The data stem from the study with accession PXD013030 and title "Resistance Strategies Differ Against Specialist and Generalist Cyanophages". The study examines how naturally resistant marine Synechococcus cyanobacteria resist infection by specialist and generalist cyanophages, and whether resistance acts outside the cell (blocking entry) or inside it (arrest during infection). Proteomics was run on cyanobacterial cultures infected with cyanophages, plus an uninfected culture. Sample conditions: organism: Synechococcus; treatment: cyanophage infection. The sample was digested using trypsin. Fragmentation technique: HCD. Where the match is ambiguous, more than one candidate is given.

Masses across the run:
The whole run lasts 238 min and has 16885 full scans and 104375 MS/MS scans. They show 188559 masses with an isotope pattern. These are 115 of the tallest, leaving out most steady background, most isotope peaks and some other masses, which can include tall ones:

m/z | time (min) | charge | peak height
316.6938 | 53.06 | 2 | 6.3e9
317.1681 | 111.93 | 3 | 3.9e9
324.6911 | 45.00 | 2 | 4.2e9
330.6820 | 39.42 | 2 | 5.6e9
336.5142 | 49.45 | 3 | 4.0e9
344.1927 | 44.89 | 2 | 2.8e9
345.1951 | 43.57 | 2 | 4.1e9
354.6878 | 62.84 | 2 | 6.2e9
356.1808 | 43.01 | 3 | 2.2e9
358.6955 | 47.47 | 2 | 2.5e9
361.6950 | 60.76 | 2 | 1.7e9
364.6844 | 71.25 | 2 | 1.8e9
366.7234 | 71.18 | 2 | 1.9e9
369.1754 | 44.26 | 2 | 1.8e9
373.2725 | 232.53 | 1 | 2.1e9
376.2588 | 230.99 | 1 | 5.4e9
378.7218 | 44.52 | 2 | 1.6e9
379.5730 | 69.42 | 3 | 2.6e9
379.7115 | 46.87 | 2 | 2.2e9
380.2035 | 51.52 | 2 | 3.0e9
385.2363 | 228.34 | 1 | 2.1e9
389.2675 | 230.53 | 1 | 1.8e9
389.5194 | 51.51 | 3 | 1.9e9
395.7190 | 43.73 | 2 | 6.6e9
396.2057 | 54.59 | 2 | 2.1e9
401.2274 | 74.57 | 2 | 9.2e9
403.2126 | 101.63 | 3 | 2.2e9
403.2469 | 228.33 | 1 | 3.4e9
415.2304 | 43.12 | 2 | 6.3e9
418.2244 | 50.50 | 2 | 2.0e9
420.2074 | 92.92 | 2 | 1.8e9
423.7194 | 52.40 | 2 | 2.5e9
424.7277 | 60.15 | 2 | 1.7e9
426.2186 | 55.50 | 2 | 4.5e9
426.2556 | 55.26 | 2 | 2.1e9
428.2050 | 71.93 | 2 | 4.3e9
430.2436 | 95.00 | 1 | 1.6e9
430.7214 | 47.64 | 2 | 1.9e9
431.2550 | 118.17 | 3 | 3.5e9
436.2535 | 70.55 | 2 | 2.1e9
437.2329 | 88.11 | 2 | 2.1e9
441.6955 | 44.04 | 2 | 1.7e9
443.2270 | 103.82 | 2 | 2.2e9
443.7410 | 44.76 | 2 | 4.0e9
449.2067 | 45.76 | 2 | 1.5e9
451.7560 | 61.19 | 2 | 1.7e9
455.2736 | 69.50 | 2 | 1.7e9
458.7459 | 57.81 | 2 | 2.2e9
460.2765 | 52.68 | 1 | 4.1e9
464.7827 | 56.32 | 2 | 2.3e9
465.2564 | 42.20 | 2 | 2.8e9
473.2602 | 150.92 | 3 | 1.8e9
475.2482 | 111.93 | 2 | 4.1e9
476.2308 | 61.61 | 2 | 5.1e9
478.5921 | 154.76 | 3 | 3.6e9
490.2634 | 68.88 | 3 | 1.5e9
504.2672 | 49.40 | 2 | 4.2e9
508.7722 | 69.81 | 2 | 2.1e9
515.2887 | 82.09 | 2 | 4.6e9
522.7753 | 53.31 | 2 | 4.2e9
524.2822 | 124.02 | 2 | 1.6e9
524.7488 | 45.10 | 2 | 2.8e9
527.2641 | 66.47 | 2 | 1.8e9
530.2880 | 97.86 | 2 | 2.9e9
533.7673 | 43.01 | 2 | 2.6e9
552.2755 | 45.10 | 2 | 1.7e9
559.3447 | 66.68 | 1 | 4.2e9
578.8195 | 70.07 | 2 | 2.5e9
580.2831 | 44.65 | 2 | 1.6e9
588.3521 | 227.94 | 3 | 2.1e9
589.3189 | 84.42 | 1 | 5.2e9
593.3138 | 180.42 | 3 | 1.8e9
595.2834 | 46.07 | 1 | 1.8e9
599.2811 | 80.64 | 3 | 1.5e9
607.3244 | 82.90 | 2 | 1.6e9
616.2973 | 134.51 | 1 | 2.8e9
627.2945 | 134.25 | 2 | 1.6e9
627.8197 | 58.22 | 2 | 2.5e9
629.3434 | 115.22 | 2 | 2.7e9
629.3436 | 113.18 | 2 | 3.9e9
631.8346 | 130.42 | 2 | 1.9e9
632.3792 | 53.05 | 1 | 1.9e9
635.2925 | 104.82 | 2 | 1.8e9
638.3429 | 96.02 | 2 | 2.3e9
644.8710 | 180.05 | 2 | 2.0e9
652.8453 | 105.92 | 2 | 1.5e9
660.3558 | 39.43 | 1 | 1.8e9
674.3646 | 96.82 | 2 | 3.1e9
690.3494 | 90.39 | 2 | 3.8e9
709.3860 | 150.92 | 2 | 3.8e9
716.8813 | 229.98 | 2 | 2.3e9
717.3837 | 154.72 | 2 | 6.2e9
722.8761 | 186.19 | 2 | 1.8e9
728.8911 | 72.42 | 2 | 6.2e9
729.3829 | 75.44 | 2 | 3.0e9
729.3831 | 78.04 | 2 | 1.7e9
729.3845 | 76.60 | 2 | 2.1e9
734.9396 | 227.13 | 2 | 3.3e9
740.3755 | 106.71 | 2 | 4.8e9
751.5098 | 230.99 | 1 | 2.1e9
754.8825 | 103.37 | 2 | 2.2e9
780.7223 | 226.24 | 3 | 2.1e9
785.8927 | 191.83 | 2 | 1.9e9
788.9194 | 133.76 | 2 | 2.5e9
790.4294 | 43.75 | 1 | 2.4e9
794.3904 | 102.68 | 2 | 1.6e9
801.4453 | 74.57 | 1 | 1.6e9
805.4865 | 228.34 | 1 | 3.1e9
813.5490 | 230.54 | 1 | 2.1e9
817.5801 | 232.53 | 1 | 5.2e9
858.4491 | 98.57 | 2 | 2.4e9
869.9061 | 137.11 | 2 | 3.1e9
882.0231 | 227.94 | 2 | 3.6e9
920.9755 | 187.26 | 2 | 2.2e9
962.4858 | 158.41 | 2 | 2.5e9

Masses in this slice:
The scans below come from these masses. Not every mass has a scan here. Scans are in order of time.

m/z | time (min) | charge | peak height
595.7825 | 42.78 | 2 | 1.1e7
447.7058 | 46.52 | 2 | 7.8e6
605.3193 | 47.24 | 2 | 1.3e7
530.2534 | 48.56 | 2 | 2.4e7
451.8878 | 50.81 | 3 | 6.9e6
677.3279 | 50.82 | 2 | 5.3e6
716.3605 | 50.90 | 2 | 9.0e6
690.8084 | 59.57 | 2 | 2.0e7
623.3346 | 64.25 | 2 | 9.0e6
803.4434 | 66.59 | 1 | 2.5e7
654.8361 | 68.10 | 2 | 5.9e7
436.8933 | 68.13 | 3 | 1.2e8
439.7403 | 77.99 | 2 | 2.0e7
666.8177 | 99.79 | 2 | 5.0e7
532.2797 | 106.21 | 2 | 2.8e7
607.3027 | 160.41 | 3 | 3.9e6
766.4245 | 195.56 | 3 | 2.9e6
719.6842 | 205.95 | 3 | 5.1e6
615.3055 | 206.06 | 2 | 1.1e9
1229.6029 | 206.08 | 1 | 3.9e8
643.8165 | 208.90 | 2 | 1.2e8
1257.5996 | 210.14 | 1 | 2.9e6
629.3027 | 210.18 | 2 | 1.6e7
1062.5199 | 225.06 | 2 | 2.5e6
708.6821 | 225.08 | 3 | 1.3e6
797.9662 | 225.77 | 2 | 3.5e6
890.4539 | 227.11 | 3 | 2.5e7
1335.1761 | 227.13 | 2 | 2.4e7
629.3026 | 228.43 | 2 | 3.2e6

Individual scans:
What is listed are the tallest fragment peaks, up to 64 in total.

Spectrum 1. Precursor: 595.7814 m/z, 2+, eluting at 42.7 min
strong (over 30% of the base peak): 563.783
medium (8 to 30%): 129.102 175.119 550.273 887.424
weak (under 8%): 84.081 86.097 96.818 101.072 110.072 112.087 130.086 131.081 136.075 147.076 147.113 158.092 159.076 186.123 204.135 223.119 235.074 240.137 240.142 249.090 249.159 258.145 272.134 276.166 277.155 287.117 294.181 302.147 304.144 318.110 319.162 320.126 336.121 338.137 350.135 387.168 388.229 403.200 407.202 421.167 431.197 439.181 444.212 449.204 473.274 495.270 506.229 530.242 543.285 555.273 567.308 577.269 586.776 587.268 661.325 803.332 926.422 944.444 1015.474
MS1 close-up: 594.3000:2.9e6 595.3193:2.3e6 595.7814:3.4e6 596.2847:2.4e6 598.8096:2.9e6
Rank 1: M(ox)RPEGSEVNR
Estimated confidence: very strong
Ion assignments: 112.087 is imm. R-NH3; 158.092 is y1-NH3+; 175.119 is y1+; 272.134 is y2-NH3+; 287.117 is b2-NH3+; 304.144 is b2+; 387.168 is y7-NH3++; 388.229 is y3+; 444.212 is y8++; 530.242 is b4+; 563.783 is parent-CH4SO++; 586.776 is parent-H2O++; 587.268 is b5+; 661.325 is y6+; 803.332 is b7+; 887.424 is y8+

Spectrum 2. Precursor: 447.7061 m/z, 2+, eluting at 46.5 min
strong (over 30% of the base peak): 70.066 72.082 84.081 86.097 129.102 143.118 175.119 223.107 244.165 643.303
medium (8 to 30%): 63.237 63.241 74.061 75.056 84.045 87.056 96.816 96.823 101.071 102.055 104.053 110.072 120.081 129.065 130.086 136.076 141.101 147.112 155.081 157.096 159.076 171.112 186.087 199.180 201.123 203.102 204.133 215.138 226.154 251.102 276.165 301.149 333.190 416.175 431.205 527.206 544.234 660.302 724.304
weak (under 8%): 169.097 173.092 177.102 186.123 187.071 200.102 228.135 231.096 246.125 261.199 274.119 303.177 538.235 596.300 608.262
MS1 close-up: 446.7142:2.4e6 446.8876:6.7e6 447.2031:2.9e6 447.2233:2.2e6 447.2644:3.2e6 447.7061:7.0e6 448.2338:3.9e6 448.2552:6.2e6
Rank 1: GLGEM(ox)M(ox)PK
Estimated confidence: very strong
Ion assignments: 70.066 is imm. P; 84.045 is imm. E-H2O; 84.081 is imm. K-NH3; 86.097 is imm. L/I; 102.055 is imm. E; 104.053 is imm. M; 129.102 is y1-H2O+; 130.086 is y1-NH3+; 143.118 is a2+; 147.112 is y1+; 171.112 is b2+; 226.154 is y2-H2O+; 228.135 is b3+; 244.165 is y2+; 538.235 is y4+; 660.302 is y6-CH4SO+; 724.304 is y6+

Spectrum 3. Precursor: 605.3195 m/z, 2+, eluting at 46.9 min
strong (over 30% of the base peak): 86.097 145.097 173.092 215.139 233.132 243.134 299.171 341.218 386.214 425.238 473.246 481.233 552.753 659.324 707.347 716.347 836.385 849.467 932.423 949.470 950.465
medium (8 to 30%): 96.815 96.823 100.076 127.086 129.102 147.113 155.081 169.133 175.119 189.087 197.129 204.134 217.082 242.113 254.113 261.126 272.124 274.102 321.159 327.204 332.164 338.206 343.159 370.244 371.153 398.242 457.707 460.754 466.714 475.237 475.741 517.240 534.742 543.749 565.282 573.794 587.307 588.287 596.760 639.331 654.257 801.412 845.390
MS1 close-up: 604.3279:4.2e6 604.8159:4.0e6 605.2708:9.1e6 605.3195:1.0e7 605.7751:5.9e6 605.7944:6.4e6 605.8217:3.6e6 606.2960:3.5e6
Rank 1: STTAPIAQAHGR
Estimated confidence: moderate
Ion assignments: 86.097 is imm. L/I; 175.119 is y1+; 189.087 is b2+; 272.124 is b3-H2O+; 343.159 is b4-H2O+; 425.238 is y8++; 460.754 is y9++; 639.331 is y6+; 849.467 is y8+

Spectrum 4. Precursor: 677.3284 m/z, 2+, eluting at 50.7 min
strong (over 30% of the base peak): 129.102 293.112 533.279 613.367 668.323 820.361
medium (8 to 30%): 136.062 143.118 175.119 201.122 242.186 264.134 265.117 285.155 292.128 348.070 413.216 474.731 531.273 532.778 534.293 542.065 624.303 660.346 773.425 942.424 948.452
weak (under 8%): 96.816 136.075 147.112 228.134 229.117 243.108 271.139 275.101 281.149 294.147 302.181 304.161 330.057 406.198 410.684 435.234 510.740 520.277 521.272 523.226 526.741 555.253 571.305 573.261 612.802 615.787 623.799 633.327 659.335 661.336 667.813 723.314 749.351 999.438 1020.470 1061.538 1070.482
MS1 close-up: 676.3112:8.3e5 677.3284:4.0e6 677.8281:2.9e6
Rank 1: EYIKPAEQGM(diox)R
Estimated confidence: strong
Ion assignments: 136.075 is imm. Y; 175.119 is y1+; 265.117 is a2+; 275.101 is b2-H2O+; 293.112 is b2+; 406.198 is b3+; 410.684 is y7++; 474.731 is y8++; 523.226 is y4+; 531.273 is y9++; 534.293 is b4+; 612.802 is y10++; 668.323 is parent-H2O++; 723.314 is y6+; 820.361 is y7+; 948.452 is y8+; 1061.538 is y9+

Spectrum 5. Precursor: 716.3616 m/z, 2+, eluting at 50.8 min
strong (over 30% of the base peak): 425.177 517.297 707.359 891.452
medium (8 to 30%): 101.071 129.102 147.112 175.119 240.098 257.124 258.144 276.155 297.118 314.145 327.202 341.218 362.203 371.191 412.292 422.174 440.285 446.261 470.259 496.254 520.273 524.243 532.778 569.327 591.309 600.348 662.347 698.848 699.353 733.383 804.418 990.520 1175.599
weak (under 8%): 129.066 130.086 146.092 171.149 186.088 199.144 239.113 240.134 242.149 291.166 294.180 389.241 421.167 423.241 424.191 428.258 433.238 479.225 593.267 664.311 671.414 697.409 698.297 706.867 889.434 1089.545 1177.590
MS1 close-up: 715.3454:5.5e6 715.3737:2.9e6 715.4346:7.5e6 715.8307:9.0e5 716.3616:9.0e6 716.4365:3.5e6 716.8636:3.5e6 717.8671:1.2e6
Rank 1: QQGQVSAAAASASQK
Estimated confidence: very strong
Ion assignments: 101.071 is a1+; 129.102 is y1-H2O+; 130.086 is y1-NH3+; 147.112 is y1+; 186.088 is internal-QG; 239.113 is b2-H2O+; 240.098 is b2-NH3+; 257.124 is b2+; 258.144 is y2-NH3+; 297.118 is b3-NH3+; 314.145 is b3+; 362.203 is y3+; 424.191 is b4-H2O+; 425.177 is b4-NH3+; 433.238 is y4+; 520.273 is y5+; 524.243 is b5-NH3+; 591.309 is y6+; 662.347 is y7+; 707.359 is parent-H2O++; 733.383 is y8+; 804.418 is y9+; 891.452 is y10+; 990.520 is y11+; 1175.599 is y13+

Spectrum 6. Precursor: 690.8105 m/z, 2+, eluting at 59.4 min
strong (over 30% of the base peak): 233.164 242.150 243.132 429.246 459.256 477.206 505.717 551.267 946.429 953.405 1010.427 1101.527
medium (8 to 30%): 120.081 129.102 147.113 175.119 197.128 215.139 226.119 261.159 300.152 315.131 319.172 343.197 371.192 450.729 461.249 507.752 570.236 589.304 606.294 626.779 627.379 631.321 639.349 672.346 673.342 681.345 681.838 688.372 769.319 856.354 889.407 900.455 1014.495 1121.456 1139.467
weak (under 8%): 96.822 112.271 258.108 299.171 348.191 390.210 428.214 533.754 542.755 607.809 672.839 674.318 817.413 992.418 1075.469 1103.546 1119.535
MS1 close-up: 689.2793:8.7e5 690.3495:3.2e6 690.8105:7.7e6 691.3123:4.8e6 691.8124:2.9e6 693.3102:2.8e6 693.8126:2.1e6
Rank 1: GALEGPSM(diox)M(ox)PGGTK
Estimated confidence: strong
Ion assignments: 129.102 is y1-H2O+; 147.113 is y1+; 242.150 is b3+; 343.197 is a4+; 371.192 is b4+; 428.214 is b5+; 459.256 is y5+; 477.206 is y9++; 505.717 is y10++; 570.236 is y11++; 606.294 is y6+; 626.779 is y12++; 769.319 is y7+; 856.354 is y8+; 889.407 is y9-CH4SO+; 946.429 is y10-CH4SO+; 953.405 is y9+; 992.418 is y10-H2O+; 1010.427 is y10+; 1075.469 is y11-CH4SO+; 1121.456 is y11-H2O+; 1139.467 is y11+

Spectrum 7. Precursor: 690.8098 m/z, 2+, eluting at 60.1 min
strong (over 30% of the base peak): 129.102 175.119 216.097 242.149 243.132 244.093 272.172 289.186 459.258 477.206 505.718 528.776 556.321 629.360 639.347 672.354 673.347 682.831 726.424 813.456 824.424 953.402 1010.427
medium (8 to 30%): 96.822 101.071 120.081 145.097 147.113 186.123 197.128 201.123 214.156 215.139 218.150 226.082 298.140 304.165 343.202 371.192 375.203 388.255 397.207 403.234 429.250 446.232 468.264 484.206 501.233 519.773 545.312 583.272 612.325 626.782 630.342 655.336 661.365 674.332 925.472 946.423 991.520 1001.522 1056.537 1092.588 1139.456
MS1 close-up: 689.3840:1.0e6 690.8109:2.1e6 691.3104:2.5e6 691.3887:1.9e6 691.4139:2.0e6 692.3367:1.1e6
Rank 1: GALEGPSM(ox)M(diox)PGGTK
Estimated confidence: very weak
Ion assignments: 101.071 is a2+; 129.102 is y1-H2O+; 147.113 is y1+; 214.156 is a3+; 216.097 is internal-GGT; 242.149 is b3+; 371.192 is b4+; 397.207 is internal-LEGP; 459.258 is y5+; 477.206 is y9++; 505.718 is y10++; 626.782 is y12++; 946.423 is y10-CH4SO+; 953.402 is y9+; 1010.427 is y10+

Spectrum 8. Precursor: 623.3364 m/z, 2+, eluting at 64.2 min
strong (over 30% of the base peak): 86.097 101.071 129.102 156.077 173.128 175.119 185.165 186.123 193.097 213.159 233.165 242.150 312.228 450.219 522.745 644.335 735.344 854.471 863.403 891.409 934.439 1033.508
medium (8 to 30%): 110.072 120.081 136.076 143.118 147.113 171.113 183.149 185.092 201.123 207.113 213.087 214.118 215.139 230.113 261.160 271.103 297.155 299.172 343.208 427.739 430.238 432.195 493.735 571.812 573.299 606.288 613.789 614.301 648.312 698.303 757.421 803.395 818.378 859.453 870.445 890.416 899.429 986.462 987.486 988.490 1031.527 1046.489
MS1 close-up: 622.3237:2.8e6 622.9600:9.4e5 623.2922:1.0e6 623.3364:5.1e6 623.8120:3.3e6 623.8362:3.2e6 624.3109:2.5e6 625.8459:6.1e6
Rank 1: LVVAQSAM(ox)SPAR
Estimated confidence: very strong
Ion assignments: 86.097 is imm. L/I; 101.071 is imm. Q; 175.119 is y1+; 185.165 is a2+; 213.159 is b2+; 299.172 is internal-VAQ; 312.228 is b3+; 343.208 is y3+; 430.238 is y4+; 648.312 is y6+; 735.344 is y7+; 863.403 is y8+; 870.445 is y9-CH4SO+; 934.439 is y9+; 1033.508 is y10+

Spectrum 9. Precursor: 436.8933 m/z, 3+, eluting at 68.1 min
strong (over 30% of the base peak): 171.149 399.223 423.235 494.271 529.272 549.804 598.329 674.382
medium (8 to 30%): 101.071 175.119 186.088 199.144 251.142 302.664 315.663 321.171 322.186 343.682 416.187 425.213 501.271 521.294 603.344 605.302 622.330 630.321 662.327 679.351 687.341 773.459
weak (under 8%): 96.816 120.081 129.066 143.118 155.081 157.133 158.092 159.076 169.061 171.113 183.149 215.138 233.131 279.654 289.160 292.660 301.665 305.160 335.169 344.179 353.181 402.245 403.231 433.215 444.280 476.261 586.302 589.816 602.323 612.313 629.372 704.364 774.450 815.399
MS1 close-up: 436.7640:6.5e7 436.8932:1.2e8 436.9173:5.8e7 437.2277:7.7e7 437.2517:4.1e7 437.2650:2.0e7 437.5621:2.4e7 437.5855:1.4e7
Rank 1: SRDGLTGQATFR
Estimated confidence: very strong
Ion assignments: 101.071 is imm. Q; 120.081 is imm. F; 158.092 is y1-NH3+; 175.119 is y1+; 302.664 is y5-H2O++; 305.160 is y2-NH3+; 315.663 is b6++; 322.186 is y2+; 335.169 is b7-H2O++; 416.187 is b4+; 423.235 is y3+; 476.261 is y4-H2O+; 494.271 is y4+; 529.272 is b5+; 602.323 is a6+; 605.302 is y5-NH3+; 612.313 is b6-H2O+; 622.330 is y5+; 630.321 is b6+; 662.327 is y6-NH3+; 679.351 is y6+; 687.341 is b7+; 815.399 is b8+

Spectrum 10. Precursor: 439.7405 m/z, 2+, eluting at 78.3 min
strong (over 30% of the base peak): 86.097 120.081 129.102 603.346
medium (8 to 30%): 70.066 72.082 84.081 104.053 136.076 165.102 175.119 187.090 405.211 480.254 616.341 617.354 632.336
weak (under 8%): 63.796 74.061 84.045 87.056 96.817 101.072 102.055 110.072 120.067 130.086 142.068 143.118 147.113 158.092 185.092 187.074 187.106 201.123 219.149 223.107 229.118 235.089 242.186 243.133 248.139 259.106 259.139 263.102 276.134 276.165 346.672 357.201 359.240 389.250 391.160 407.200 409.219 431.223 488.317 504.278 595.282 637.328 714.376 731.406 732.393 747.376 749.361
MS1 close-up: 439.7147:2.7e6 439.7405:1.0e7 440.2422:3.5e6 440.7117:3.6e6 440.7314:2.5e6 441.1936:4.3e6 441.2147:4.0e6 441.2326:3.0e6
Rank 1: FQDVITR
Estimated confidence: very strong
Ion assignments: 72.082 is imm. V; 74.061 is imm. T; 84.045 is imm. Q-NH3; 86.097 is imm. L/I; 101.072 is imm. Q; 120.081 is imm. F; 158.092 is y1-NH3+; 175.119 is y1+; 248.139 is a2+; 259.106 is b2-NH3+; 259.139 is y2-NH3+; 276.134 is b2+; 276.165 is y2+; 357.201 is y6-H2O++; 389.250 is y3+; 391.160 is b3+; 431.223 is parent-NH3++; 488.317 is y4+; 603.346 is y5+; 714.376 is y6-NH3+; 731.406 is y6+

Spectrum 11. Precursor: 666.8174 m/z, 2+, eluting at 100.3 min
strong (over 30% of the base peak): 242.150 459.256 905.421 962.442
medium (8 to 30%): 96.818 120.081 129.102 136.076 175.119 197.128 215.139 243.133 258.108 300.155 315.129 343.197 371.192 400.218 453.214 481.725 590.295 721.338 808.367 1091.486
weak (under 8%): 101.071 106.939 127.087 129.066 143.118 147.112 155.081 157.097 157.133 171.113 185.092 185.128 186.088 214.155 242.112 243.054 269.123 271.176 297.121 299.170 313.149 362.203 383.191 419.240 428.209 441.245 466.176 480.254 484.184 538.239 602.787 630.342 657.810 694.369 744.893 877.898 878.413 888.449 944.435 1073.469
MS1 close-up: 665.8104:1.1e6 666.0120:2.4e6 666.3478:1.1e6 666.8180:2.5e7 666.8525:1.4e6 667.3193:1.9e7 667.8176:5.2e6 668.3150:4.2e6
Compared with scan 6, the neutral mass is about 47.99 Da lighter. The peaks in common include scan 6's b3+, b4+, b5+, y1+ and y5+. Moved by the same mass, divided by the ion's charge: that scan's y7+ to 721.338, y8+ to 808.367, y9+ to 905.421, y9++ to 453.214, y10+ to 962.442.
Rank 1: GALEGPSMMPGGTK
Estimated confidence: very strong
Ion assignments: 101.071 is a2+; 127.087 is internal-GP-CO; 129.066 is b2+; 129.102 is y1-H2O+; 147.112 is y1+; 155.081 is internal-GP; 157.097 is internal-PS-CO; 157.133 is internal-AL-CO; 185.092 is internal-PS; 185.128 is internal-AL; 214.155 is a3+; 215.139 is internal-LE-CO; 242.112 is internal-GPS; 242.150 is b3+; 243.133 is internal-LE; 300.155 is internal-LEG; 313.149 is internal-PGGT; 343.197 is a4+; 362.203 is y4+; 371.192 is b4+; 400.218 is a5+; 428.209 is b5+; 441.245 is y5-H2O+; 453.214 is y9++; 459.256 is y5+; 481.725 is y10++; 590.295 is y6+; 602.787 is y12++; 657.810 is parent-H2O++; 721.338 is y7+; 808.367 is y8+; 905.421 is y9+; 944.435 is y10-H2O+; 962.442 is y10+; 1073.469 is y11-H2O+; 1091.486 is y11+

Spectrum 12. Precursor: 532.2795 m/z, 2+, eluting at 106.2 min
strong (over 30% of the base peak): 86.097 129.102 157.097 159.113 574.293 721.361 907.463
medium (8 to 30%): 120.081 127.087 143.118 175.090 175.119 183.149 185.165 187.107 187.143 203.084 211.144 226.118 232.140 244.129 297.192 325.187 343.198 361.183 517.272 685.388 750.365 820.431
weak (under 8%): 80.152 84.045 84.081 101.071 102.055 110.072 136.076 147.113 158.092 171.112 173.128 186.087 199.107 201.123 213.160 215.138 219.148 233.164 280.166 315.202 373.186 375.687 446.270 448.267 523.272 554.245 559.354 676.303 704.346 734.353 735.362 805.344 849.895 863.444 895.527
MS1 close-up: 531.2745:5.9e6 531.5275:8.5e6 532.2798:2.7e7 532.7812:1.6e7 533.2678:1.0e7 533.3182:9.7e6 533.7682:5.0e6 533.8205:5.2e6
Rank 1: GVSVFGGVGER
Estimated confidence: very strong
Ion assignments: 84.045 is imm. E-H2O; 102.055 is imm. E; 120.081 is imm. F; 129.102 is a2+; 157.097 is b2+; 158.092 is y1-NH3+; 159.113 is internal-VS-CO; 175.119 is y1+; 187.107 is internal-VS; 226.118 is b3-H2O+; 244.129 is b3+; 315.202 is a4+; 325.187 is b4-H2O+; 343.198 is b4+; 361.183 is y3+; 517.272 is y5+; 523.272 is parent-H2O++; 574.293 is y6+; 721.361 is y7+; 820.431 is y8+; 907.463 is y9+

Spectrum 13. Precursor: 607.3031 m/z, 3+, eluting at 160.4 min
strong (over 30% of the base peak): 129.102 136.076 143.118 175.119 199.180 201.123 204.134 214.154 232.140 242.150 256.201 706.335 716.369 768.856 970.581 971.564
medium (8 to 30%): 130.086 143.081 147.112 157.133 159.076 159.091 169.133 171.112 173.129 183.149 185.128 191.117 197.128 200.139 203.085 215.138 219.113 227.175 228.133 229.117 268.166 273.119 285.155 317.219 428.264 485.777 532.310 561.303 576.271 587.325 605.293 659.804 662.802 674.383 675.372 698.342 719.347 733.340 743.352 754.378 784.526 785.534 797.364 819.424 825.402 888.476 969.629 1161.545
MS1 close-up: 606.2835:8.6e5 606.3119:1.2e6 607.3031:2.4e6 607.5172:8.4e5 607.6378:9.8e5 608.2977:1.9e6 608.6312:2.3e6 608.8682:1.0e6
Rank 1: (cam)-LIAFYDDNHITIDGR
Estimated confidence: strong
Ion assignments: 136.076 is imm. Y; 143.118 is a1+; 171.112 is b1+; 175.119 is y1+; 232.140 is y2+; 256.201 is a2+; 561.303 is y5+; 659.804 is y11++; 674.383 is y6+; 733.340 is y12++; 768.856 is y13++; 825.402 is y14++

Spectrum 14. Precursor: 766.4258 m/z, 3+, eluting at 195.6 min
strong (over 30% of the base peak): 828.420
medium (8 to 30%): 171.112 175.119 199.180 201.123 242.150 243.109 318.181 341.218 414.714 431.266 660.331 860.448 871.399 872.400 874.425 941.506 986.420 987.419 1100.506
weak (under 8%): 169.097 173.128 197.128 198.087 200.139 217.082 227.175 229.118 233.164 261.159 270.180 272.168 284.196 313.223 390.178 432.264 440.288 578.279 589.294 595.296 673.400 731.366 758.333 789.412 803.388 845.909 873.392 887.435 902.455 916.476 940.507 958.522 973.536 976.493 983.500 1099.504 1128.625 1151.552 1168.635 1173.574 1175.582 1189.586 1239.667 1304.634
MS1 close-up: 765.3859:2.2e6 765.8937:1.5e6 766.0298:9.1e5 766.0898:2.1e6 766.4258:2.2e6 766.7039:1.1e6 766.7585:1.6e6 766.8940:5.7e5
Rank 1: AVAVVTTSGTAVANLLPAAVEADR with an M+1 precursor
Estimated confidence: very strong
Ion assignments: 169.097 is internal-PA; 171.112 is b2+; 173.128 is internal-VT-CO; 175.119 is y1+; 199.180 is internal-LL-CO; 201.123 is internal-VT; 227.175 is internal-LL; 229.118 is internal-VE; 242.150 is b3+; 270.180 is internal-VAV; 313.223 is a4+; 341.218 is b4+; 414.714 is y8++; 440.288 is b5+; 589.294 is y5+; 660.331 is y6+; 731.366 is y7+; 828.420 is y8+; 940.507 is b11-H2O+; 941.506 is y9+; 958.522 is b11+; 1128.625 is b13+; 1168.635 is y11+; 1239.667 is y12+

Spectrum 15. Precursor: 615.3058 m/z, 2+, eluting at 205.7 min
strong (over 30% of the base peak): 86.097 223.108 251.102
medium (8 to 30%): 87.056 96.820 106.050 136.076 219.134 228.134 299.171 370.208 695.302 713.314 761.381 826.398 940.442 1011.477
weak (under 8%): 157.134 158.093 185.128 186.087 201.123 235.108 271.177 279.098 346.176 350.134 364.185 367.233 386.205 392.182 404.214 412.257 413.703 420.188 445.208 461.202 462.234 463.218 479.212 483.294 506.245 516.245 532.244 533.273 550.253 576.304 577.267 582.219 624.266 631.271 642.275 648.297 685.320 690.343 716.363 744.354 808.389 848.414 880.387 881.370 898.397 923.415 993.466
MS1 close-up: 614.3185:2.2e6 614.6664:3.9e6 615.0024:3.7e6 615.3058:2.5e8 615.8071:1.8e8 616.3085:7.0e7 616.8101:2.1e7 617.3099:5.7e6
Rank 1: SYLDYAINALS
Estimated confidence: very strong
Ion assignments: 86.097 is imm. L/I; 87.056 is imm. N; 106.050 is y1+; 136.076 is imm. Y; 157.134 is internal-AI-CO; 158.093 is internal-NA-CO; 185.128 is internal-AI; 186.087 is internal-NA; 201.123 is y2-H2O+; 219.134 is y2+; 223.108 is a2+; 228.134 is internal-IN; 235.108 is internal-YA; 251.102 is b2+; 279.098 is internal-DY; 299.171 is internal-AIN; 346.176 is b3-H2O+; 350.134 is internal-DYA; 364.185 is b3+; 370.208 is internal-AINA; 386.205 is y4-H2O+; 392.182 is internal-YLD; 404.214 is y4+; 412.257 is internal-INAL; 461.202 is b4-H2O+; 462.234 is internal-YAIN; 463.218 is internal-LDYA; 479.212 is b4+; 624.266 is b5-H2O+; 642.275 is b5+; 685.320 is a6+; 695.302 is b6-H2O+; 713.314 is b6+; 808.389 is b7-H2O+; 826.398 is b7+; 848.414 is y8-H2O+; 923.415 is b8-NH3+; 940.442 is b8+; 993.466 is b9-H2O+; 1011.477 is b9+

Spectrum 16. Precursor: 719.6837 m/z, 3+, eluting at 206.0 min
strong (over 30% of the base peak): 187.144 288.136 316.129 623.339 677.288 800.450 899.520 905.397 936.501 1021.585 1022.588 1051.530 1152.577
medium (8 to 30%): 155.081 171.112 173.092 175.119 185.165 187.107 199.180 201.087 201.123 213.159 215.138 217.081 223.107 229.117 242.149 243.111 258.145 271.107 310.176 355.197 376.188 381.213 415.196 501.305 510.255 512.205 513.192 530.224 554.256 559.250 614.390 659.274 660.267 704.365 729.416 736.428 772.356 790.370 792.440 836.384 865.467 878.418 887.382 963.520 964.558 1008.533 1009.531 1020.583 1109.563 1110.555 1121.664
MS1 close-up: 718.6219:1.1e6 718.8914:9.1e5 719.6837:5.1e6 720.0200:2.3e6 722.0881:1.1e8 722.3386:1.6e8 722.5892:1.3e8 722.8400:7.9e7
Rank 1: QASN(deam)GAFLDVTDAEIIEAYK with an M+1 precursor
Estimated confidence: strong
Ion assignments: 310.176 is y2+; 376.188 is internal-FLD; 381.213 is y3+; 510.255 is y4+; 512.205 is b6-H2O+; 513.192 is b6-NH3+; 530.224 is b6+; 623.339 is y5+; 659.274 is b7-H2O+; 660.267 is b7-NH3+; 677.288 is b7+; 736.428 is y6+; 772.356 is b8-H2O+; 790.370 is b8+; 865.467 is y7+; 887.382 is b9-H2O+; 905.397 is b9+; 936.501 is y8+; 1051.530 is y9+; 1152.577 is y10+

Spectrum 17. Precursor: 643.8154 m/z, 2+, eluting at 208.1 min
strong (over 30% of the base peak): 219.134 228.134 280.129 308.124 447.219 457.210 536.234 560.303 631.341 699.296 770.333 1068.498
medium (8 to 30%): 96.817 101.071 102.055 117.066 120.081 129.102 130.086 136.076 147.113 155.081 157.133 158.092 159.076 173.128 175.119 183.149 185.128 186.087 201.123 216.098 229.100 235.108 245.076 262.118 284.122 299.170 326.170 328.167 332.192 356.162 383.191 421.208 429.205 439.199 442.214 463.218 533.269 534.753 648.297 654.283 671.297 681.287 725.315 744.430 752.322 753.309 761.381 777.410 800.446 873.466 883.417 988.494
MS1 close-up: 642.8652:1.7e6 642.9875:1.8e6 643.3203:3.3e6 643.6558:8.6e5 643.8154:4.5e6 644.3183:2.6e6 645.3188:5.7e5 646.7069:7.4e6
Against scan 15, this peptide measures about 57.02 Da heavier. The peaks in common include that scan's y2+. Shifted by that mass: that scan's b2+ to 308.124, b3+ to 421.208, b4+ to 536.234, b5+ to 699.296, b6+ to 770.333.
Rank 1: (cam)-SYLDYAINALS
Estimated confidence: moderate
Ion assignments: 117.066 is a1+; 136.076 is imm. Y; 201.123 is y2-H2O+; 219.134 is y2+; 280.129 is a2+; 299.170 is internal-AIN; 308.124 is b2+; 421.208 is b3+; 463.218 is internal-LDYA; 536.234 is b4+; 671.297 is a5+; 681.287 is b5-H2O+; 699.296 is b5+; 752.322 is b6-H2O+; 770.333 is b6+; 883.417 is b7+; 1068.498 is b9+

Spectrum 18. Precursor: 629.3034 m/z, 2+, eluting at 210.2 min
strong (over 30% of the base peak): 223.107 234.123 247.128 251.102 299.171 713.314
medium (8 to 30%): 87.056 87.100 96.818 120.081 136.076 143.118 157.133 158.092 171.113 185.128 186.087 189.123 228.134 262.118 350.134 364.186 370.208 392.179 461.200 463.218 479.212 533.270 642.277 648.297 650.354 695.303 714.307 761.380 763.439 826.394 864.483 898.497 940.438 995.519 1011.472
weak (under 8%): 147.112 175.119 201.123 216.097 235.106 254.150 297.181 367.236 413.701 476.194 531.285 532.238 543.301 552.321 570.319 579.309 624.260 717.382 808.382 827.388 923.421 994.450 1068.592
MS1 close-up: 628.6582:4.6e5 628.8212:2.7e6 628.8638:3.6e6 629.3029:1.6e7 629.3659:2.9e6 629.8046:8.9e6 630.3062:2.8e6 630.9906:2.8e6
Compared with scan 15, this peptide measures about 28.00 Da heavier. The peaks in common include that scan's b2+, b3+, b4+, b5+, b6+, b7+, b8+ and b9+. Shifted by that mass: scan 15's y2+ to 247.128.
Rank 1: SYLDYAINALS(fo)
Estimated confidence: strong
Ion assignments: 87.056 is imm. N; 136.076 is imm. Y; 223.107 is a2+; 247.128 is y2+; 251.102 is b2+; 299.171 is internal-AIN; 350.134 is internal-DYA; 364.186 is b3+; 370.208 is internal-AINA; 392.179 is internal-YLD; 461.200 is b4-H2O+; 463.218 is internal-LDYA; 479.212 is b4+; 624.260 is b5-H2O+; 642.277 is b5+; 695.303 is b6-H2O+; 713.314 is b6+; 761.380 is y7-H2O+; 808.382 is b7-H2O+; 826.394 is b7+; 923.421 is b8-NH3+; 940.438 is b8+; 994.450 is b9-NH3+; 1011.472 is b9+

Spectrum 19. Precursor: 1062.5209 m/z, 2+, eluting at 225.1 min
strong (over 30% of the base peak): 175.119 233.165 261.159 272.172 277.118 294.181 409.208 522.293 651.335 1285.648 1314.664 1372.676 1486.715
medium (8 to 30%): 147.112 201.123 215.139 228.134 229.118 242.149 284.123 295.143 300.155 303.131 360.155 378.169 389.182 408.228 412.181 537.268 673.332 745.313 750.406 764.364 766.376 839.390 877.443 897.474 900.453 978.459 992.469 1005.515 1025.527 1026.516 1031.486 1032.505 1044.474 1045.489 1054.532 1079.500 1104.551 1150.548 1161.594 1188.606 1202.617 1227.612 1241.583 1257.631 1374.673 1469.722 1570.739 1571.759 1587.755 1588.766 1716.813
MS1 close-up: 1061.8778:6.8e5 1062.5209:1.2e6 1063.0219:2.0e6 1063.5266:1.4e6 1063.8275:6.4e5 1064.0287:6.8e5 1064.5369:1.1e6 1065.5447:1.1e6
Rank 1: LFFETNSPYQFVELN(deam)FK
Estimated confidence: very strong
Ion assignments: 147.112 is y1+; 201.123 is internal-VE-CO; 229.118 is internal-VE; 233.165 is a2+; 261.159 is b2+; 277.118 is internal-FE; 294.181 is y2+; 295.143 is internal-FF; 303.131 is internal-TNS; 360.155 is internal-FET-H2O; 378.169 is internal-FET; 389.182 is internal-PYQ; 408.228 is b3+; 409.208 is y3+; 522.293 is y4+; 537.268 is b4+; 651.335 is y5+; 750.406 is y6+; 764.364 is internal-PYQFVE; 839.390 is b7+; 897.474 is y7+; 1025.527 is y8+; 1188.606 is y9+; 1285.648 is y10+; 1372.676 is y11+; 1486.715 is y12+; 1570.739 is y13-NH3+; 1587.755 is y13+; 1588.766 is y13+ 13C; 1716.813 is y14+

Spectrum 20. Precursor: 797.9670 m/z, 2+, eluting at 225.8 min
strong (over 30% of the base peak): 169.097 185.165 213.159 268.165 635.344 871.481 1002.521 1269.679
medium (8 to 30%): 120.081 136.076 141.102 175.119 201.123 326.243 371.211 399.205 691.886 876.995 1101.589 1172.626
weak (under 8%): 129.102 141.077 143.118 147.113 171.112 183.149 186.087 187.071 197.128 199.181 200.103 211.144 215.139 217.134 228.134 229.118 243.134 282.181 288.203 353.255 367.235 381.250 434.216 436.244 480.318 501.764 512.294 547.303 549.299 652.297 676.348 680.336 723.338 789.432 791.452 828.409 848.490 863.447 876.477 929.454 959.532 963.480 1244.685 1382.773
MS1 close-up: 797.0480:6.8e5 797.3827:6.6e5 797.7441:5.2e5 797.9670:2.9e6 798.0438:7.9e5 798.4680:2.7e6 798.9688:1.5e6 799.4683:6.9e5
Rank 1: VILPAVMPNILAGMR
Estimated confidence: strong
Ion assignments: 141.102 is internal-PA-CO; 143.118 is internal-AV-CO; 169.097 is internal-PA; 171.112 is internal-AV; 175.119 is y1+; 183.149 is internal-LP-CO; 185.165 is a2+; 211.144 is internal-LP; 213.159 is b2+; 228.134 is internal-NI; 268.165 is internal-PAV; 282.181 is internal-LPA; 326.243 is b3+; 381.250 is internal-LPAV; 399.205 is internal-PAVM; 434.216 is y4+; 436.244 is y8++; 501.764 is y9++; 547.303 is y5+; 635.344 is y12++; 691.886 is y13++; 871.481 is y8+; 1002.521 is y9+; 1101.589 is y10+; 1172.626 is y11+; 1269.679 is y12+; 1382.773 is y13+

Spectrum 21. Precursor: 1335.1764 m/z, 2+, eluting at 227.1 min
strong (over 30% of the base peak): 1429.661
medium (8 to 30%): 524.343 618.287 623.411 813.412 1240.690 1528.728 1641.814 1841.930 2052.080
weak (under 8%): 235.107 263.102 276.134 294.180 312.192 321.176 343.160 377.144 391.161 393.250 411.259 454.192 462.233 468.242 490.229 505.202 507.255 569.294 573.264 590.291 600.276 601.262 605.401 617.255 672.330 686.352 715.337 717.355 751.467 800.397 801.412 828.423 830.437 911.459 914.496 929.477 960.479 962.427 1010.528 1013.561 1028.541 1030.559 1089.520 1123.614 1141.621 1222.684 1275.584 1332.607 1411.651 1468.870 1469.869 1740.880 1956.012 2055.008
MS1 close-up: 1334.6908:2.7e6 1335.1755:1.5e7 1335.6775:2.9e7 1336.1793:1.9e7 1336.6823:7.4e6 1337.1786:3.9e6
Rank 1: GGIDFQPITVLVPGGEEFPFTFSSK
Estimated confidence: very strong
Ion assignments: 235.107 is internal-FS; 263.102 is internal-DF; 276.134 is internal-FQ; 294.180 is internal-PIT-H2O; 312.192 is internal-PIT; 321.176 is y3+; 343.160 is b4+; 391.161 is internal-DFQ; 411.259 is internal-PITV; 462.233 is a5+; 468.242 is y4+; 490.229 is b5+; 524.343 is internal-PITVL; 569.294 is y5+; 590.291 is a6+; 600.276 is b6-H2O+; 601.262 is b6-NH3+; 617.255 is internal-PGGEEF; 618.287 is b6+; 623.411 is internal-PITVLV; 715.337 is b7+; 813.412 is y7+; 828.423 is b8+; 911.459 is b9-H2O+; 929.477 is b9+; 960.479 is y8+; 1010.528 is b10-H2O+; 1028.541 is b10+; 1089.520 is y9+; 1123.614 is b11-H2O+; 1141.621 is b11+; 1222.684 is b12-H2O+; 1240.690 is b12+; 1275.584 is y11+; 1332.607 is y12+; 1411.651 is y13-H2O+; 1429.661 is y13+; 1528.728 is y14+; 1641.814 is y15+; 1740.880 is y16+; 1841.930 is y17+; 2052.080 is y19+

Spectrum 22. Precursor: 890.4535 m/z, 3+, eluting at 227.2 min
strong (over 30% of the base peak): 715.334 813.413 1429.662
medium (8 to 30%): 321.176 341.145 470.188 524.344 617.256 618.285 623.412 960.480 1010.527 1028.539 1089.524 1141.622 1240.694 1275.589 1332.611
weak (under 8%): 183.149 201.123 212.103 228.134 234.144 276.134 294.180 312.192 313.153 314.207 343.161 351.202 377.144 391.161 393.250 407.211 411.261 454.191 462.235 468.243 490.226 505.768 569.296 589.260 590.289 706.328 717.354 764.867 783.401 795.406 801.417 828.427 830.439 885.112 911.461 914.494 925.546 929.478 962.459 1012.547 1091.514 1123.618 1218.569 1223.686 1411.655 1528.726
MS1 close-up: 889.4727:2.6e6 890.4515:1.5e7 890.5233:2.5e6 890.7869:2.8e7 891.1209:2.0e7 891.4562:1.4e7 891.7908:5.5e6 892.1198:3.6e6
Same neutral mass as scan 21, at another charge and at about the same time. The peaks in common include that scan's y5+, y7+, y8+, y9+, y11+, y12+, y13+ and y14+.
Rank 1: GGIDFQPITVLVPGGEEFPFTFSSK
Estimated confidence: very strong
Ion assignments: 201.123 is internal-TV; 212.103 is internal-PGG; 228.134 is b3+; 234.144 is y2+; 276.134 is internal-FQ; 294.180 is internal-PIT-H2O; 312.192 is internal-PIT; 314.207 is internal-ITV; 321.176 is y3+; 341.145 is internal-PGGE; 343.161 is b4+; 391.161 is internal-DFQ; 407.211 is y7++; 411.261 is internal-PITV; 462.235 is a5+; 468.243 is y4+; 470.188 is internal-PGGEE; 490.226 is b5+; 524.344 is internal-PITVL; 569.296 is y5+; 590.289 is a6+; 617.256 is internal-PGGEEF; 618.285 is b6+; 623.412 is internal-PITVLV; 706.328 is y13-H2O++; 715.334 is b7+; 764.867 is y14++; 795.406 is y7-H2O+; 813.413 is y7+; 828.427 is b8+; 911.461 is b9-H2O+; 929.478 is b9+; 960.480 is y8+; 1010.527 is b10-H2O+; 1028.539 is b10+; 1089.524 is y9+; 1123.618 is b11-H2O+; 1141.622 is b11+; 1218.569 is y10+; 1240.694 is b12+; 1275.589 is y11+; 1332.611 is y12+; 1411.655 is y13-H2O+; 1429.662 is y13+; 1528.726 is y14+

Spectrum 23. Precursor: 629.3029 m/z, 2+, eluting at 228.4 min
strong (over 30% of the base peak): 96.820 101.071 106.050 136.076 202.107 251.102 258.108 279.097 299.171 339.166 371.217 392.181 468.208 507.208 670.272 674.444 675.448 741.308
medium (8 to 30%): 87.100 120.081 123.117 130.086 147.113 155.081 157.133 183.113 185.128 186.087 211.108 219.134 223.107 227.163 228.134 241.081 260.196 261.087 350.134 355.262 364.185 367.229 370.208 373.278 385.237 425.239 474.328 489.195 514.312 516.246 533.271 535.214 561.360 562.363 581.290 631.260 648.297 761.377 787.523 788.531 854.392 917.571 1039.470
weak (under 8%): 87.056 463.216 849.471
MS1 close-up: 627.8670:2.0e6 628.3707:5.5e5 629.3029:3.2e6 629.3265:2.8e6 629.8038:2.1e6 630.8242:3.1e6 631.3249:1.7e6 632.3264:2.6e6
Against scan 15, this peptide measures about 27.99 Da heavier. The peaks in common include that scan's y1+ and y2+. Shifted by that mass: scan 15's b2+ to 279.097, b3+ to 392.181, b4+ to 507.208, b5+ to 670.272, b6+ to 741.308.
Rank 1: (fo)-SYLDYAINALS
Estimated confidence: moderate
Runners-up: S(fo)YLDYAINALS (very weak)
Localization is not certain.
Ion assignments, taking the likeliest candidate: 87.056 is imm. N; 106.050 is y1+; 136.076 is imm. Y; 219.134 is y2+; 251.102 is a2+; 261.087 is b2-H2O+; 279.097 is b2+; 299.171 is internal-AIN; 350.134 is internal-DYA; 364.185 is a3+; 370.208 is internal-AINA; 392.181 is b3+; 463.216 is internal-LDYA; 489.195 is b4-H2O+; 507.208 is b4+; 670.272 is b5+; 741.308 is b6+; 854.392 is b7+; 1039.470 is b9+

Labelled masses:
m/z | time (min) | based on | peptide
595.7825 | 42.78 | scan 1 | M(ox)RPEGSEVNR
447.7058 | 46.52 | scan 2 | GLGEM(ox)M(ox)PK
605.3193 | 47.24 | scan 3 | STTAPIAQAHGR (uncertain)
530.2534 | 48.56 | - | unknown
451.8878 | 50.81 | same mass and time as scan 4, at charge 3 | EYIKPAEQGM(diox)R
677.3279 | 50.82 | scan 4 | EYIKPAEQGM(diox)R
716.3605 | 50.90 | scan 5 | QQGQVSAAAASASQK
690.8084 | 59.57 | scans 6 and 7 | GALEGPSM(diox)M(ox)PGGTK
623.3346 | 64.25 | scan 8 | LVVAQSAM(ox)SPAR
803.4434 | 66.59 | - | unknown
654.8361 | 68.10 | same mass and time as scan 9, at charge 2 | SRDGLTGQATFR
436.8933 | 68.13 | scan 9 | SRDGLTGQATFR
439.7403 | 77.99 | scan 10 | FQDVITR
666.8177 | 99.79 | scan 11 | GALEGPSMMPGGTK
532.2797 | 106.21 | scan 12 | GVSVFGGVGER
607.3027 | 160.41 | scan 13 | (cam)-LIAFYDDNHITIDGR
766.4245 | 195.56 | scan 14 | AVAVVTTSGTAVANLLPAAVEADR with an M+1 precursor
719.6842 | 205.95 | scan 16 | QASN(deam)GAFLDVTDAEIIEAYK with an M+1 precursor
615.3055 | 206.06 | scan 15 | SYLDYAINALS
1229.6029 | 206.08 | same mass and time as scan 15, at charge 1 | SYLDYAINALS
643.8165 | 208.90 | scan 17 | (cam)-SYLDYAINALS (uncertain)
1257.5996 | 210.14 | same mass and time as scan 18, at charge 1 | SYLDYAINALS(fo)
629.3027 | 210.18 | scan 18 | SYLDYAINALS(fo)
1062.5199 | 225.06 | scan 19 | LFFETNSPYQFVELN(deam)FK
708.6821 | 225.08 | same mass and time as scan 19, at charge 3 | LFFETNSPYQFVELN(deam)FK
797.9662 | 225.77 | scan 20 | VILPAVMPNILAGMR
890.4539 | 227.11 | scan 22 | GGIDFQPITVLVPGGEEFPFTFSSK
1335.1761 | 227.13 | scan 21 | GGIDFQPITVLVPGGEEFPFTFSSK
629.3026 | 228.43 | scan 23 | (fo)-SYLDYAINALS (site uncertain)